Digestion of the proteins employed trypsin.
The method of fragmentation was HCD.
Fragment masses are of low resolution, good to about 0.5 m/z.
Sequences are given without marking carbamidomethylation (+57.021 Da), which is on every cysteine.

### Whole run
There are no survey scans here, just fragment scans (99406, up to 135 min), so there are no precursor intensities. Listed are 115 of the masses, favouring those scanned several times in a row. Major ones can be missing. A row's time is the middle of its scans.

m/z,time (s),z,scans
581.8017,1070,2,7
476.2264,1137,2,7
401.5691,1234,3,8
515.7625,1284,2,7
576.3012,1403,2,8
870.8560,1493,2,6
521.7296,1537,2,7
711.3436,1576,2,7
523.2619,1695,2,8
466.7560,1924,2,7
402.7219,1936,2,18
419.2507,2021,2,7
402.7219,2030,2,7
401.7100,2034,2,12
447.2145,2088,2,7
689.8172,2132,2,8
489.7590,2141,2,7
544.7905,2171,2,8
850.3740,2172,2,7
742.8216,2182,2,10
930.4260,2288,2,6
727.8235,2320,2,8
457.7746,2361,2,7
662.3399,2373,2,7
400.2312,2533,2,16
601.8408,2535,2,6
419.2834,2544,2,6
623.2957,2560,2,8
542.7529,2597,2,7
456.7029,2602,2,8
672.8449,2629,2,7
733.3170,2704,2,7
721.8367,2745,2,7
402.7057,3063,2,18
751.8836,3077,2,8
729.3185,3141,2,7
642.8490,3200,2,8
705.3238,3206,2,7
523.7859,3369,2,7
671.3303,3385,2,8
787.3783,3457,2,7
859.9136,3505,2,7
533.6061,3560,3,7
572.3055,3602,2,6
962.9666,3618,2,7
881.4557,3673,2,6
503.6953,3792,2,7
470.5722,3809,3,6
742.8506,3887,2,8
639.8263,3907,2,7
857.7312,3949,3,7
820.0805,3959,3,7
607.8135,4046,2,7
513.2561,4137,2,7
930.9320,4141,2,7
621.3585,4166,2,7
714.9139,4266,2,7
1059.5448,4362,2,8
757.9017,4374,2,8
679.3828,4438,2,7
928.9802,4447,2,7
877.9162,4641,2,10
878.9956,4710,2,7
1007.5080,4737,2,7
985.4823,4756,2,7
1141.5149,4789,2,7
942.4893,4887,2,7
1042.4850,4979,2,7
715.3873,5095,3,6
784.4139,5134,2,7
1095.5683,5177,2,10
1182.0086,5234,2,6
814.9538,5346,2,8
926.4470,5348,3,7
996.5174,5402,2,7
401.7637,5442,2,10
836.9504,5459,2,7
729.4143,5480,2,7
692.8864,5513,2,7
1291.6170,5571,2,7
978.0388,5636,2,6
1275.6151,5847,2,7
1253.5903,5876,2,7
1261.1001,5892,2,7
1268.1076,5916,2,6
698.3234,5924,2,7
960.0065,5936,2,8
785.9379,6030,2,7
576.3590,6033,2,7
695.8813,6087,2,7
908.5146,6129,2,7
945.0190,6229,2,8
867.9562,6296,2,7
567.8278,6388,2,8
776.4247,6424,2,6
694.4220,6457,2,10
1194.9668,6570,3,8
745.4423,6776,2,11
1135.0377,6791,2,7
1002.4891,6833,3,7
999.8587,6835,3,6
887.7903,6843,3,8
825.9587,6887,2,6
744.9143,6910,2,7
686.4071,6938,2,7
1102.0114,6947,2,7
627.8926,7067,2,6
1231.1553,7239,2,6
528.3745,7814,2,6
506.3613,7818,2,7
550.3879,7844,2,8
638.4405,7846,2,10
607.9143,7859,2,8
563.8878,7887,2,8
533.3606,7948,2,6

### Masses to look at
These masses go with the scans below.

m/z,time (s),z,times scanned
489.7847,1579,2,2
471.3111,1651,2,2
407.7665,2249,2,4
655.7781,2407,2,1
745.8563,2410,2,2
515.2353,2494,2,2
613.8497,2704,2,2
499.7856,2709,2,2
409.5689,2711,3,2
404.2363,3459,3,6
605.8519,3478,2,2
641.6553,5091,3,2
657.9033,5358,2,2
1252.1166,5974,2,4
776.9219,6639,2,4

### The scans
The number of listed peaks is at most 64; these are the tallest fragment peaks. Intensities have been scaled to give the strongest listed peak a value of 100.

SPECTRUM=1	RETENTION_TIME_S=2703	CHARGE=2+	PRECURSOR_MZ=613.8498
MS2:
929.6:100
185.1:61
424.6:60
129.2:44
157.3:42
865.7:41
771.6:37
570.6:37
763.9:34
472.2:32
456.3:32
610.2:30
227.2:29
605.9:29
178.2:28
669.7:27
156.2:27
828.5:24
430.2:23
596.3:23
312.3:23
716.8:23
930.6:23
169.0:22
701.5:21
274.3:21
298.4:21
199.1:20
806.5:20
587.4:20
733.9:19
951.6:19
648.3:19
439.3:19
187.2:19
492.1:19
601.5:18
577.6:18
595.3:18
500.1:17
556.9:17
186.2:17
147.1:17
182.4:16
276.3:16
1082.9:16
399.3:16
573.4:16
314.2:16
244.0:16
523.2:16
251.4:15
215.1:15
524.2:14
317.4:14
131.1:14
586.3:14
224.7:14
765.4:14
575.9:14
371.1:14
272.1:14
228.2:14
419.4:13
Marked peaks:
147.1 → y1
601.5 → y5
771.6 → y7
828.5 → y8
929.6 → y9
185.1 → b2
298.4 → b3
399.3 → b4
456.3 → b5
129.2 → y1-H2O
276.3 → y2-H2O
157.3 → a2
930.6 → y9 isotope
ID: LAITGGIAHVM(+15.99)K
Confidence in the match: high, 99%
Also possible: none

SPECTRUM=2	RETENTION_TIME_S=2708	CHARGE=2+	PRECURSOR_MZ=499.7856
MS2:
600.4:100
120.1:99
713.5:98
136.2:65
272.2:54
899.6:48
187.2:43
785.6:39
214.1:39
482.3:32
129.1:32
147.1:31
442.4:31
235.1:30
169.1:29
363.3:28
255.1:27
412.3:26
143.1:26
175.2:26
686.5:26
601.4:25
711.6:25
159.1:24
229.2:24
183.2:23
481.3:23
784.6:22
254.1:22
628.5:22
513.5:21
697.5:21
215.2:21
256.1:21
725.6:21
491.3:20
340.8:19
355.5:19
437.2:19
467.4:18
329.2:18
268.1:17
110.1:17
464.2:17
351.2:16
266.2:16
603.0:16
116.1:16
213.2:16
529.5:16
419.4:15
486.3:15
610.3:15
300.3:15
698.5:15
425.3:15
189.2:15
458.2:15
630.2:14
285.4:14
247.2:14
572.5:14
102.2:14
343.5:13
Marked peaks:
175.2 → y1
272.2 → y2
329.2 → y3
442.4 → y4
628.5 → y6
725.6 → y7
363.3 → y7 2+
899.6 → y9
187.2 → b2
425.3 → y4-NH3
169.1 → b2-H2O
159.1 → a2
ID: VSSPVSIGPR
Confidence in the match: high, 99%
Also possible: none

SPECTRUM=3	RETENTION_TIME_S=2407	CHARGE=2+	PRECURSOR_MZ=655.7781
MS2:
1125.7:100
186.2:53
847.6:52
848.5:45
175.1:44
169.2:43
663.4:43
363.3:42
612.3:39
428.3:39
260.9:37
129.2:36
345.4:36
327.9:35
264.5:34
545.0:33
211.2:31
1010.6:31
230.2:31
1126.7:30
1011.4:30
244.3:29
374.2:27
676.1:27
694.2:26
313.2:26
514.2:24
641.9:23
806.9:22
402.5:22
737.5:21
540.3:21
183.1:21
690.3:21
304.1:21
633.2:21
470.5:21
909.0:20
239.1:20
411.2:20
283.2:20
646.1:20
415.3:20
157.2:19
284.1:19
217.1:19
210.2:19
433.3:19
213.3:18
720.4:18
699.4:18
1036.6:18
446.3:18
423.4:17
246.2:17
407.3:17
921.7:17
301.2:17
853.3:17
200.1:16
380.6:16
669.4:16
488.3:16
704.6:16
Marked peaks:
175.1 → y1
304.1 → y2
433.3 → y3
663.4 → y5
847.6 → y7
1010.6 → y8
1125.7 → y9
186.2 → b2
301.2 → b3
157.2 → y1-H2O
169.2 → b2-NH3
283.2 → b3-H2O
446.3 → b4-H2O
415.3 → y3-H2O or y7-H2O 2+
1126.7 → y9 isotope
ID: GQDYALDDEER
Confidence in the match: high, 99%
Also possible: none

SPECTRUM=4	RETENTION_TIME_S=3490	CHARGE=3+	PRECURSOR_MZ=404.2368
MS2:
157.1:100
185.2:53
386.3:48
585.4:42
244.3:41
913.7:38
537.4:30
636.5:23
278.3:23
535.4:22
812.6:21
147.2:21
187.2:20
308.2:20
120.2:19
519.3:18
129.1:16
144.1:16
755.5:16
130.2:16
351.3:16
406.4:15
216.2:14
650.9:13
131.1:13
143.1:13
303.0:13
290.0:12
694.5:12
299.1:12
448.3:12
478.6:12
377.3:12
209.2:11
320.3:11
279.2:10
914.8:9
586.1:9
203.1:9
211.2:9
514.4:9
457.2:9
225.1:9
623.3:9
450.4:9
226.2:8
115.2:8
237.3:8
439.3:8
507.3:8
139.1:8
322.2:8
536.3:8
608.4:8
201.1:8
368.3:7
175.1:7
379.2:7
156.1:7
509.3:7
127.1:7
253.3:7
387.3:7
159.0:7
Relative to scan 1, this peptide measures about 16.00 Da lighter. Recurring here: scan 1's b2 and y1. Moved by the same mass: scan 1's y5 to 585.4, y7 to 755.5, y8 to 812.6, y9 to 913.7.
Marked peaks:
147.2 → y1
278.3 → y2
377.3 → y3
585.4 → y5
755.5 → y7
812.6 → y8
913.7 → y9
457.2 → y9 2+
185.2 → b2
608.4 → b7-H2O
157.1 → a2
914.8 → y9 isotope
ID: LAITGGIAHVMK
Confidence in the match: high, 99%
Also possible: none

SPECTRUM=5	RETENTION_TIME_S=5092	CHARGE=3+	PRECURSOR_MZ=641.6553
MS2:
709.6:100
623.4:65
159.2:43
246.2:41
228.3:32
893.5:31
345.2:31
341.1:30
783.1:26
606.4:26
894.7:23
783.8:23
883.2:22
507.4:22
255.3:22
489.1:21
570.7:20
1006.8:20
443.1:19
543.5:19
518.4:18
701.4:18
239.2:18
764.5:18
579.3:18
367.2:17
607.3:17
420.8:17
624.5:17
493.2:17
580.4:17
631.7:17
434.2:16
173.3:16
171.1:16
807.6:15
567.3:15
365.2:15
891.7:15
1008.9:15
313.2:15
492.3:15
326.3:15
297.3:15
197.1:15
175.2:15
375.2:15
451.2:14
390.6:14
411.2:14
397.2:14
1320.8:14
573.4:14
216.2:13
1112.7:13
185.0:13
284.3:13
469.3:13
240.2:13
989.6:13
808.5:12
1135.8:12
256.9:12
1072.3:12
Marked peaks:
175.2 → y1
518.4 → y4
764.5 → y6
893.5 → y7
1320.8 → y11
709.6 → y12 2+
783.1 → y13 2+
883.2 → y15 2+
159.2 → b2
246.2 → b3
989.6 → y8-NH3
623.4 → y10-H2O 2+
228.3 → b3-H2O
ID: SASLFPGEKLEDMTLER
Confidence in the match: high, 99%
Also possible: none

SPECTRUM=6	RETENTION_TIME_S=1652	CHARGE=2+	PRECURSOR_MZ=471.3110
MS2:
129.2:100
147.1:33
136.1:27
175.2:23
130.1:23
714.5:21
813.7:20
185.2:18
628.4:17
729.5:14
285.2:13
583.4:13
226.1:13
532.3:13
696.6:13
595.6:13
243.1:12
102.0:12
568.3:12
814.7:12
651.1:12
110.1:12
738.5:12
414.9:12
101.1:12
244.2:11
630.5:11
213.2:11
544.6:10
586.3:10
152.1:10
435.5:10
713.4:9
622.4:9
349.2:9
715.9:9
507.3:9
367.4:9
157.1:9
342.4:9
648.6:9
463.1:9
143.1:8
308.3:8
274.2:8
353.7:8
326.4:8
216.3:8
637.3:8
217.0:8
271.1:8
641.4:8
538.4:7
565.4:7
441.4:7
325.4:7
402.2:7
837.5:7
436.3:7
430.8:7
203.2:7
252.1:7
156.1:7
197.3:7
Marked peaks:
147.1 → y1
714.5 → y7
813.7 → y8
285.2 → b3
583.4 → b6
696.6 → b7
129.2 → y1-H2O
342.4 → y3-NH3
565.4 → b6-H2O
101.1 → a1
814.7 → y8 isotope
ID: KVGNAILVK
Confidence in the match: high, 99%
Also possible: none

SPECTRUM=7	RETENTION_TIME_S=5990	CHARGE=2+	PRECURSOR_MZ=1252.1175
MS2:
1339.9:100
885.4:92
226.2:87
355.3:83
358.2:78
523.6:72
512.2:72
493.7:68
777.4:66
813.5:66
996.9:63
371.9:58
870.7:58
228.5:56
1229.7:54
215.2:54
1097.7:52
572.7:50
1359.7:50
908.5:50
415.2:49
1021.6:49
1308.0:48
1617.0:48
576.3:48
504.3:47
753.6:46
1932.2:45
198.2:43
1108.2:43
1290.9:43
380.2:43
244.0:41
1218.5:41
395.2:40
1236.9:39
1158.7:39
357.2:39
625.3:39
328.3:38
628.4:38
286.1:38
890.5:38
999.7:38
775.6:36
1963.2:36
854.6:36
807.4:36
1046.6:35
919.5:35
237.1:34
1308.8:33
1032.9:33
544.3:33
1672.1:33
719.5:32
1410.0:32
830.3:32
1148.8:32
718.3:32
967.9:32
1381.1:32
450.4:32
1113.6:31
Marked peaks:
244.0 → y2
358.2 → y3
719.5 → y6
1963.2 → y18
357.2 → b3
830.3 → b8
1359.7 → b13
226.2 → y2-H2O
813.5 → b8-NH3
215.2 → a2
ID: ELNLADSSLSEEALIQAM(+15.99)VDNPK
Confidence in the match: fairly high, 90%
Also possible: none

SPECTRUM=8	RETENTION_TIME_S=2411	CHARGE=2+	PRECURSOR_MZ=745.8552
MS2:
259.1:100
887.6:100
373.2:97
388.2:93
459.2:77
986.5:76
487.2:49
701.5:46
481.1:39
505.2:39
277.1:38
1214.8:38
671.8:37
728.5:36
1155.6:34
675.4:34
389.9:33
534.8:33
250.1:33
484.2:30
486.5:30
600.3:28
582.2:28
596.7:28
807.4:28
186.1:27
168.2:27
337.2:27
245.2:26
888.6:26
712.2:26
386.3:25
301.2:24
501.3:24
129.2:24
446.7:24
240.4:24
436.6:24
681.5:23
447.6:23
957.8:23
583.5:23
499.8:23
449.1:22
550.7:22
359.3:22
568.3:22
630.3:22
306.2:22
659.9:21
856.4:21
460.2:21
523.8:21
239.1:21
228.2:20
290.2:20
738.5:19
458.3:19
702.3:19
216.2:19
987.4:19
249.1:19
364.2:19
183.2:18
Marked peaks:
373.2 → y3
501.3 → y4
600.3 → y5
701.5 → y6
887.6 → y8
986.5 → y9
1214.8 → y11
681.5 → y12 2+
277.1 → b2
505.2 → b4
129.2 → y1-H2O
484.2 → y4-NH3
259.1 → b2-H2O
388.2 → b3-H2O
487.2 → b4-H2O
249.1 → a2
702.3 → y6 isotope
888.6 → y8 isotope
987.4 → y9 isotope
ID: EM(+15.99)EVVDATVQPEK
Confidence in the match: high, 99%
Also possible: none

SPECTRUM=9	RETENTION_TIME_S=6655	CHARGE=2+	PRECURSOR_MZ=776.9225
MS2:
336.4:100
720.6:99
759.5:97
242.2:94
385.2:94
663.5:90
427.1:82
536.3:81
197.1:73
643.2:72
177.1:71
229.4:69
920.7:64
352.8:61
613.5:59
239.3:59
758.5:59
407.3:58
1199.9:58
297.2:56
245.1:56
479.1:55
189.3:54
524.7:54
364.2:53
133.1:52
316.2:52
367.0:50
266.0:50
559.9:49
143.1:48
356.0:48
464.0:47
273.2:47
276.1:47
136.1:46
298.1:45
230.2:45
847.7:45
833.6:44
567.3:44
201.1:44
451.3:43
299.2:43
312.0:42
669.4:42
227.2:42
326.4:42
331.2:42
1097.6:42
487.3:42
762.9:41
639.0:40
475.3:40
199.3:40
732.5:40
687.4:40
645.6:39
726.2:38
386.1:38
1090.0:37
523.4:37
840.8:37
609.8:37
Marked peaks:
189.3 → y2
336.4 → y3
536.3 → y5
833.6 → y8
229.4 → b2
663.5 → b6
920.7 → b9
201.1 → a2
720.6 → y7 or b7
ID: EVIHALGLSPAEFGL
Confidence in the match: high, 99%
Also possible: none

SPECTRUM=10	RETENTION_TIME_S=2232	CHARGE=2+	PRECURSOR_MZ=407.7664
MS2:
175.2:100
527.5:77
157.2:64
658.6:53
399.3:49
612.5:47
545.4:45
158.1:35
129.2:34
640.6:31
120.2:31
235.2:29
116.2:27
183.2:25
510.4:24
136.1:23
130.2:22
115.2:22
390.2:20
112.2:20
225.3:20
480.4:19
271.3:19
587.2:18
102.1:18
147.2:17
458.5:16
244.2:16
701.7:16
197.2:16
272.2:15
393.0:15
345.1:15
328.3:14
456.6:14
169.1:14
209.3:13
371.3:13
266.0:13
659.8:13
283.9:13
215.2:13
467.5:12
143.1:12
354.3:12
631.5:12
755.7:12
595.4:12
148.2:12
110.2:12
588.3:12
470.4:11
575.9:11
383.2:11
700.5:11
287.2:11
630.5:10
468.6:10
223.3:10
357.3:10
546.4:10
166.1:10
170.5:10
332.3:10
Marked peaks:
175.2 → y1
458.5 → y4
545.4 → y5
658.6 → y6
357.3 → b3
470.4 → b4
527.5 → b5
640.6 → b6
157.2 → y1-H2O
271.3 → y2-NH3
328.3 → y3-NH3
510.4 → b5-NH3
129.2 → a1
546.4 → y5 isotope
659.8 → y6 isotope
ID: RISLGIR
Confidence in the match: fairly high, 95%
Also possible: none

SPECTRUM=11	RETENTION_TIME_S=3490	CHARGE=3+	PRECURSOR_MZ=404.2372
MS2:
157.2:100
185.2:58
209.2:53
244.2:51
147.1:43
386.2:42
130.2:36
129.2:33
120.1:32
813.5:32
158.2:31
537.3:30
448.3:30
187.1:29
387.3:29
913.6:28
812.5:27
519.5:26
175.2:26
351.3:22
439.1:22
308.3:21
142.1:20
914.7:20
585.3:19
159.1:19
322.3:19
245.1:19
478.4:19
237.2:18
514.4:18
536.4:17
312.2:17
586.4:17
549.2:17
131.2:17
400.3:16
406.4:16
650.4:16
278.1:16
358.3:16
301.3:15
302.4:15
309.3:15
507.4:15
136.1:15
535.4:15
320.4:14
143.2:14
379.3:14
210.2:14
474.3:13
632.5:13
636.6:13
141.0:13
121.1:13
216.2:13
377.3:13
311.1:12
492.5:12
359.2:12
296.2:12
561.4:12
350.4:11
The same precursor as scan 4 and at about the same time. Recurring here: scan 4's b2, y1, y2, y3, y5, y8 and y9.
Marked peaks:
147.1 → y1
278.1 → y2
377.3 → y3
585.3 → y5
812.5 → y8
913.6 → y9
185.2 → b2
129.2 → y1-H2O
130.2 → y1-NH3
157.2 → a2
914.7 → y9 isotope
ID: LAITGGIAHVMK
Confidence in the match: high, 99%
Also possible: none

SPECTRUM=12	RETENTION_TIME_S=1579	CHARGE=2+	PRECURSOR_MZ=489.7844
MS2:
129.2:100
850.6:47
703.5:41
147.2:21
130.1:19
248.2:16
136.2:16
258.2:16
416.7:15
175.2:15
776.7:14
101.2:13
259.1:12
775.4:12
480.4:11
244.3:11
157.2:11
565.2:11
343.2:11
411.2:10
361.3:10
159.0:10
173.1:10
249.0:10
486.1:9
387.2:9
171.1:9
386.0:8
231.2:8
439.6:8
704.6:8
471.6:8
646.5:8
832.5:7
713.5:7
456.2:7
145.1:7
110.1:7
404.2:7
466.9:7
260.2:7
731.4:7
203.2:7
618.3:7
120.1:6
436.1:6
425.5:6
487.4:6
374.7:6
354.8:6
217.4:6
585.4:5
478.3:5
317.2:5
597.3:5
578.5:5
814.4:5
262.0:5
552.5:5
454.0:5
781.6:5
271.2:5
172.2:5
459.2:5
Marked peaks:
147.2 → y1
361.3 → y3
646.5 → y6
703.5 → y7
850.6 → y8
618.3 → b6
731.4 → b7
129.2 → y1-H2O
231.2 → y2-NH3
258.2 → b2-H2O
713.5 → b7-H2O
101.2 → a1
248.2 → y2 or a2
120.1 → immonium F
704.6 → y7 isotope
ID: KFGSPTITK
Confidence in the match: high, 99%
Also possible: none

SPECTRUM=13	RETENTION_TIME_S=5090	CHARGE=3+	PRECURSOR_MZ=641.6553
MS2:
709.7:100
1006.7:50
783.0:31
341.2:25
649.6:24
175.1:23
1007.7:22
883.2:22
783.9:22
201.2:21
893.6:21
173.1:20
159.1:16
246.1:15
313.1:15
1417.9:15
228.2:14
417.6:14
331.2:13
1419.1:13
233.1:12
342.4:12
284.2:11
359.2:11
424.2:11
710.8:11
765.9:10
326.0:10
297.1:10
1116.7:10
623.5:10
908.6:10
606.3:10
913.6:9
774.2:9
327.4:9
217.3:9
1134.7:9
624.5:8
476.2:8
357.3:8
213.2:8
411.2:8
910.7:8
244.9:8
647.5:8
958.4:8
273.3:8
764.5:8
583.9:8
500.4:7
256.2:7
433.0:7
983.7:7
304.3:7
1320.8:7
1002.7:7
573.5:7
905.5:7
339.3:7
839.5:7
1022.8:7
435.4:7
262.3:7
Same precursor as scan 5 and at about the same time. Shared peaks include scan 5's b3, y1, y6, y7, y11, y12 2+, y13 2+ and y15 2+.
Marked peaks:
175.1 → y1
304.3 → y2
417.6 → y3
649.6 → y5
764.5 → y6
893.6 → y7
1006.7 → y8
1134.7 → y9
1320.8 → y11
1417.9 → y12
709.7 → y12 2+
783.0 → y13 2+
839.5 → y14 2+
883.2 → y15 2+
159.1 → b2
246.1 → b3
359.2 → b4
500.4 → y4-H2O
623.5 → y10-H2O 2+
774.2 → y13-H2O 2+
228.2 → b3-H2O
341.2 → b4-H2O
1007.7 → y8 isotope
ID: SASLFPGEKLEDMTLER
Confidence in the match: high, 99%
Also possible: none

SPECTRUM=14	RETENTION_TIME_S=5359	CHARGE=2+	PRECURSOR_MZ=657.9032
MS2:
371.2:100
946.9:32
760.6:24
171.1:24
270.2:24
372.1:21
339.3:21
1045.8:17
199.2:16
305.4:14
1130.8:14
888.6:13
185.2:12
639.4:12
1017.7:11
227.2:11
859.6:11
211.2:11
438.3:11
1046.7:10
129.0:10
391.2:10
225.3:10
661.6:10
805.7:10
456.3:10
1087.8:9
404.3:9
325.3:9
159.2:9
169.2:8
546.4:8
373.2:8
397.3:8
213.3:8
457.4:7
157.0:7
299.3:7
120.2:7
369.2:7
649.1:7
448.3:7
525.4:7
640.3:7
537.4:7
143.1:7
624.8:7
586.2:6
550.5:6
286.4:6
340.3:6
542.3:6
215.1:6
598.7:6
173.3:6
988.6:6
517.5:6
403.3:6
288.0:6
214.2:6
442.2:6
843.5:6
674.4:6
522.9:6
Marked peaks:
305.4 → y3
404.3 → y4
517.5 → y5
661.6 → y7
760.6 → y8
859.6 → y9
946.9 → y10
1045.8 → y11
171.1 → b2
270.2 → b3
456.3 → b5
438.3 → b5-H2O
537.4 → b6-H2O
143.1 → a2
649.1 → precursor-H2O 2+
1046.7 → y11 isotope
ID: VAVVSVVGSIVTGK
Confidence in the match: high, 99%
Also possible: none

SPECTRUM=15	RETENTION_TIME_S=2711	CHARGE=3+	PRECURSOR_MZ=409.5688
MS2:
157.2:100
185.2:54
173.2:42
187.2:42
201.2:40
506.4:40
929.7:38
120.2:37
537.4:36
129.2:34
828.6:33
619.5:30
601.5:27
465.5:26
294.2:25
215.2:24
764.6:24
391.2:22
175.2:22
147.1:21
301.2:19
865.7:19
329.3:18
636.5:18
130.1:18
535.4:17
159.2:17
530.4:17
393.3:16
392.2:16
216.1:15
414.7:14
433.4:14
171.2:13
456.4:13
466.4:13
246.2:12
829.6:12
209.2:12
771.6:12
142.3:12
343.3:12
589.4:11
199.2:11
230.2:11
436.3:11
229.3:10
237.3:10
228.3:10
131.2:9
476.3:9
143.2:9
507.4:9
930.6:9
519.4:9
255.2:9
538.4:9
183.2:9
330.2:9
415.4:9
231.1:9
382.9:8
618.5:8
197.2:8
Same neutral mass as scan 1, in a different charge state and at about the same time. Shared peaks include scan 1's b2, b5, y1, y5, y7, y8 and y9.
Marked peaks:
147.1 → y1
294.2 → y2
393.3 → y3
530.4 → y4
601.5 → y5
771.6 → y7
828.6 → y8
414.7 → y8 2+
929.7 → y9
465.5 → y9 2+
185.2 → b2
456.4 → b5
129.2 → y1-H2O
157.2 → a2
829.6 → y8 isotope
930.6 → y9 isotope
ID: LAITGGIAHVM(+15.99)K
Confidence in the match: high, 99%
Also possible: none

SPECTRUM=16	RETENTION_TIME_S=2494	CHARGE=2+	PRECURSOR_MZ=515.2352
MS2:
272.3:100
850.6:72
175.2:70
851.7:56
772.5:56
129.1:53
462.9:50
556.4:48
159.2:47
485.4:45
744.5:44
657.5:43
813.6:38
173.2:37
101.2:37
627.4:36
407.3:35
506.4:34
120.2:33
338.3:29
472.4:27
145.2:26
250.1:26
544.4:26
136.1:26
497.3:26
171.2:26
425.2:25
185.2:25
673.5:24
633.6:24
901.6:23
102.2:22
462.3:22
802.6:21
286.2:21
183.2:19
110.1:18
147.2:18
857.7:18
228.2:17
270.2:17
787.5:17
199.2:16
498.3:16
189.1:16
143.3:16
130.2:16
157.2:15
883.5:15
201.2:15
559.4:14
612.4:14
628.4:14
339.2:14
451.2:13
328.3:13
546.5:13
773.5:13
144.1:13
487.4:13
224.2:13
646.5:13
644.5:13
Marked peaks:
175.2 → y1
338.3 → y2
485.4 → y3
556.4 → y4
657.5 → y5
772.5 → y6
901.6 → y7
129.1 → b2
157.2 → y1-H2O
883.5 → y7-H2O
101.2 → a2
506.4 → precursor-H2O 2+
120.2 → immonium F
136.1 → immonium Y
773.5 → y6 isotope
ID: GAEDTAFYR
Confidence in the match: high, 99%
Also possible: none

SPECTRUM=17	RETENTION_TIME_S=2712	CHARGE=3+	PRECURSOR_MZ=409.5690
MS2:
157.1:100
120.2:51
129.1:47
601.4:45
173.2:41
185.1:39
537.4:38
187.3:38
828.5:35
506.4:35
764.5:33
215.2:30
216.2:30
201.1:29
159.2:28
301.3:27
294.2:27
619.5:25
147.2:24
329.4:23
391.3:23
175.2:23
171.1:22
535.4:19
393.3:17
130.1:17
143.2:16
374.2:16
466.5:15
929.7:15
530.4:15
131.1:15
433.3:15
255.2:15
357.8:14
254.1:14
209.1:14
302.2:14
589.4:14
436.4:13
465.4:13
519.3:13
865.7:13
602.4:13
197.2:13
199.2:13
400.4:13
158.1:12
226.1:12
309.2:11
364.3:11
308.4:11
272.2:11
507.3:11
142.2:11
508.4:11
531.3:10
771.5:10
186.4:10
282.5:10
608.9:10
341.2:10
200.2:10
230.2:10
Same neutral mass as scan 1, in a different charge state and at about the same time. The peaks in common include scan 1's b2, y1, y5, y7, y8 and y9.
Marked peaks:
147.2 → y1
294.2 → y2
393.3 → y3
197.2 → y3 2+
530.4 → y4
601.4 → y5
301.3 → y5 2+
357.8 → y6 2+
771.5 → y7
828.5 → y8
929.7 → y9
465.4 → y9 2+
185.1 → b2
129.1 → y1-H2O
157.1 → a2
602.4 → y5 isotope
ID: LAITGGIAHVM(+15.99)K
Confidence in the match: high, 99%
Also possible: none

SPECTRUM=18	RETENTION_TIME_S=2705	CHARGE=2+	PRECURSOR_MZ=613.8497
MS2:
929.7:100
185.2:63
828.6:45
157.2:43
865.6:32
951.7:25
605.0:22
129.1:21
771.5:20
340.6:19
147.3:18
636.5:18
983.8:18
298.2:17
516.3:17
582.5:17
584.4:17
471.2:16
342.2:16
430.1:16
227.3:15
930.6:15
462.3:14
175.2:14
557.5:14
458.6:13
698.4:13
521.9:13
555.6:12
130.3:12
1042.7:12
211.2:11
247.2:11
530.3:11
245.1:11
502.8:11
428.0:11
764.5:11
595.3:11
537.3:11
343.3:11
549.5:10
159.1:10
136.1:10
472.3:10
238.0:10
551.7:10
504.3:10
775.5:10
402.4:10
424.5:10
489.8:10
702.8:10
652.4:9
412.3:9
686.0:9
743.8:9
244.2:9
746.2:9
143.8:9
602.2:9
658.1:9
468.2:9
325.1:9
The same precursor as scan 1 and at about the same time. The peaks in common include scan 1's b2, b3, y1, y7, y8 and y9.
Marked peaks:
147.3 → y1
530.3 → y4
771.5 → y7
828.6 → y8
929.7 → y9
1042.7 → y10
521.9 → y10 2+
557.5 → y11 2+
185.2 → b2
298.2 → b3
129.1 → y1-H2O
157.2 → a2
605.0 → precursor-H2O 2+
930.6 → y9 isotope
ID: LAITGGIAHVM(+15.99)K
Confidence in the match: high, 99%
Also possible: none

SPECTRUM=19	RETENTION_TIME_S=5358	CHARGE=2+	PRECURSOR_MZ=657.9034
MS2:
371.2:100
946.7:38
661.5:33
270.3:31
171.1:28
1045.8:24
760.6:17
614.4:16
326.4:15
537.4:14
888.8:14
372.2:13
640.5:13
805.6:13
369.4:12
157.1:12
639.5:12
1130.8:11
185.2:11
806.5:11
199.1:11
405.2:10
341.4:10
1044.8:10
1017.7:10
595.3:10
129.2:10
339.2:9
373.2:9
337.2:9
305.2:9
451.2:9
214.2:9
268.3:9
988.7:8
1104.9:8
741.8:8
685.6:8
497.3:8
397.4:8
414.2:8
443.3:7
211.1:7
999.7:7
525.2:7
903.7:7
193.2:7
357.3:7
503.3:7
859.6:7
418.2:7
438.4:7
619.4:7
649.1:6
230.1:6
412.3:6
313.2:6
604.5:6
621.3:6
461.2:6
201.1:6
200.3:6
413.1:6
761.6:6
The same precursor as scan 14 and at about the same time. Shared peaks include that scan's b2, b3, y3, y7, y8, y9, y10 and y11.
Marked peaks:
305.2 → y3
604.5 → y6
661.5 → y7
760.6 → y8
859.6 → y9
946.7 → y10
1045.8 → y11
171.1 → b2
270.3 → b3
369.4 → b4
129.2 → y1-H2O
438.4 → b5-H2O
537.4 → b6-H2O
341.4 → a4
649.1 → precursor-H2O 2+
761.6 → y8 isotope
ID: VAVVSVVGSIVTGK
Confidence in the match: high, 99%
Also possible: none

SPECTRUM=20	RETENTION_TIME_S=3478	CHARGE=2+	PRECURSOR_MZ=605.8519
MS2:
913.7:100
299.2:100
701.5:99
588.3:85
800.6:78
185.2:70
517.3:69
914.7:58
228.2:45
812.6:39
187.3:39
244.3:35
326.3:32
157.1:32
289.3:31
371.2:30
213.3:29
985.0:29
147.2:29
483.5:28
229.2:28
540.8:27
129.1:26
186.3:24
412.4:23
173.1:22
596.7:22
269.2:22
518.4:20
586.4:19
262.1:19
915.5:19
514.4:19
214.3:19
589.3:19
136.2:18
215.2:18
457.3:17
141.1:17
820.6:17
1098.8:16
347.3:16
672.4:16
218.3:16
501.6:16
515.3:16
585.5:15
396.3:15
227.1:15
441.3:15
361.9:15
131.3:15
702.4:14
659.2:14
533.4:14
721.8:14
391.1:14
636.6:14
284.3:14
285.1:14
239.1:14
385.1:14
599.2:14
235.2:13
The same neutral mass as scan 11, at another charge and at about the same time. Recurring here: that scan's b2, y1, y5, y8 and y9.
Marked peaks:
147.2 → y1
514.4 → y4
585.5 → y5
812.6 → y8
913.7 → y9
185.2 → b2
157.1 → a2
914.7 → y9 isotope
ID: LAITGGIAHVMK
Confidence in the match: high, 98%
Also possible: none

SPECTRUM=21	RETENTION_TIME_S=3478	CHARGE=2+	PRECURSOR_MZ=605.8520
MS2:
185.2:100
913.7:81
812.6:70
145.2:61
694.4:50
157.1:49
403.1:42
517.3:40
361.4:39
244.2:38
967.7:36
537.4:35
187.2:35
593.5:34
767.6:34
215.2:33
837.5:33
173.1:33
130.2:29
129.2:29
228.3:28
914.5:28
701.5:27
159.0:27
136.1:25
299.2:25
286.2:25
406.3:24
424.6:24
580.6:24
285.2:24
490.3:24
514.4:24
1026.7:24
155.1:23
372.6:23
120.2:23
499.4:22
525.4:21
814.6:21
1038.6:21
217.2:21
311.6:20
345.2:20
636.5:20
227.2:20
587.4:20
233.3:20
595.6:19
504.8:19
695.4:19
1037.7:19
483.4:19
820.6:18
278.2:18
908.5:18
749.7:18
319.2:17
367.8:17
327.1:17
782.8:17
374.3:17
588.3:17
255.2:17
The same precursor as scan 20 and at about the same time. Shared peaks include scan 20's b2, y4, y8 and y9.
Marked peaks:
278.2 → y2
514.4 → y4
812.6 → y8
913.7 → y9
1026.7 → y10
185.2 → b2
129.2 → y1-H2O
130.2 → y1-NH3
157.1 → a2
914.5 → y9 isotope
ID: LAITGGIAHVMK
Confidence in the match: fairly high, 90%
Also possible: none

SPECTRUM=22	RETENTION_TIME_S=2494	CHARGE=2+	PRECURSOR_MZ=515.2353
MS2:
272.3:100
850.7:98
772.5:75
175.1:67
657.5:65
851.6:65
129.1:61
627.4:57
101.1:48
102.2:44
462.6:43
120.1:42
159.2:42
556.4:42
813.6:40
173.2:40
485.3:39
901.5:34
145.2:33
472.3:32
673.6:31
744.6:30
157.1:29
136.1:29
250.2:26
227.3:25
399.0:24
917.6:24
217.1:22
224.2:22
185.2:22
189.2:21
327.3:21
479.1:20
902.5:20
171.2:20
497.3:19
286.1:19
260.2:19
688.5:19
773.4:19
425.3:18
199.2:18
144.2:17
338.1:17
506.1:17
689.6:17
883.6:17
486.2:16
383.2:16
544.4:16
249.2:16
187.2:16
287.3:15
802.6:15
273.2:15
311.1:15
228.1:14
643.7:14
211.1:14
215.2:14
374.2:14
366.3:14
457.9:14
Same precursor as scan 16 and at about the same time. Recurring here: scan 16's b2, y1, y2, y3, y4, y5, y6 and y7.
Marked peaks:
175.1 → y1
338.1 → y2
485.3 → y3
556.4 → y4
657.5 → y5
772.5 → y6
901.5 → y7
129.1 → b2
157.1 → y1-H2O
101.1 → a2
506.1 → precursor-H2O 2+
120.1 → immonium F
136.1 → immonium Y
486.2 → y3 isotope
773.4 → y6 isotope
902.5 → y7 isotope
ID: GAEDTAFYR
Confidence in the match: high, 99%
Also possible: none

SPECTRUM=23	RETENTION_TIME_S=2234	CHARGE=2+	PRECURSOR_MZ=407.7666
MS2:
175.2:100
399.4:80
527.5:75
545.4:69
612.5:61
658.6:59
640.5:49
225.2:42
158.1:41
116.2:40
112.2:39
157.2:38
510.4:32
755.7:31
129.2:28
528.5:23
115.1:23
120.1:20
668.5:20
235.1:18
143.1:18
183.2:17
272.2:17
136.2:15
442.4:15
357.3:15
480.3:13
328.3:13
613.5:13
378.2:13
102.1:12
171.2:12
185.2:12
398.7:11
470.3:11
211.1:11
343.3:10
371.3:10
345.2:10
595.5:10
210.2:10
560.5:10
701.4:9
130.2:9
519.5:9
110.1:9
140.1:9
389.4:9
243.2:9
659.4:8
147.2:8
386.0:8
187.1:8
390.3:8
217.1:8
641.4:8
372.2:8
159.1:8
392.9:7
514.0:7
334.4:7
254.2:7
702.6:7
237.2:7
Same precursor as scan 10 and at about the same time. The peaks in common include that scan's b3, b4, b5, b6, y1, y5 and y6.
Marked peaks:
175.2 → y1
345.2 → y3
545.4 → y5
658.6 → y6
357.3 → b3
470.3 → b4
527.5 → b5
640.5 → b6
157.2 → y1-H2O
328.3 → y3-NH3
510.4 → b5-NH3
129.2 → a1
442.4 → a4
528.5 → b5 isotope
641.4 → b6 isotope
659.4 → y6 isotope
ID: RISLGIR
Confidence in the match: high, 98%
Also possible: none

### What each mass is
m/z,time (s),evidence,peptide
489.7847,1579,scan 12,KFGSPTITK
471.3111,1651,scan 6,KVGNAILVK
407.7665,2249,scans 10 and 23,RISLGIR
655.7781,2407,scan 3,GQDYALDDEER
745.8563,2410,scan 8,EM(+15.99)EVVDATVQPEK
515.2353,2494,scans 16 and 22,GAEDTAFYR
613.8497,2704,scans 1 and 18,LAITGGIAHVM(+15.99)K
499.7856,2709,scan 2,VSSPVSIGPR
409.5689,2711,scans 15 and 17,LAITGGIAHVM(+15.99)K
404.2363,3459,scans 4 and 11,LAITGGIAHVMK
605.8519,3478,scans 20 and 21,LAITGGIAHVMK
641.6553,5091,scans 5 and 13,SASLFPGEKLEDMTLER
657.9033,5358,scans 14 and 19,VAVVSVVGSIVTGK
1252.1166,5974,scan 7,ELNLADSSLSEEALIQAM(+15.99)VDNPK
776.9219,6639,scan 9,EVIHALGLSPAEFGL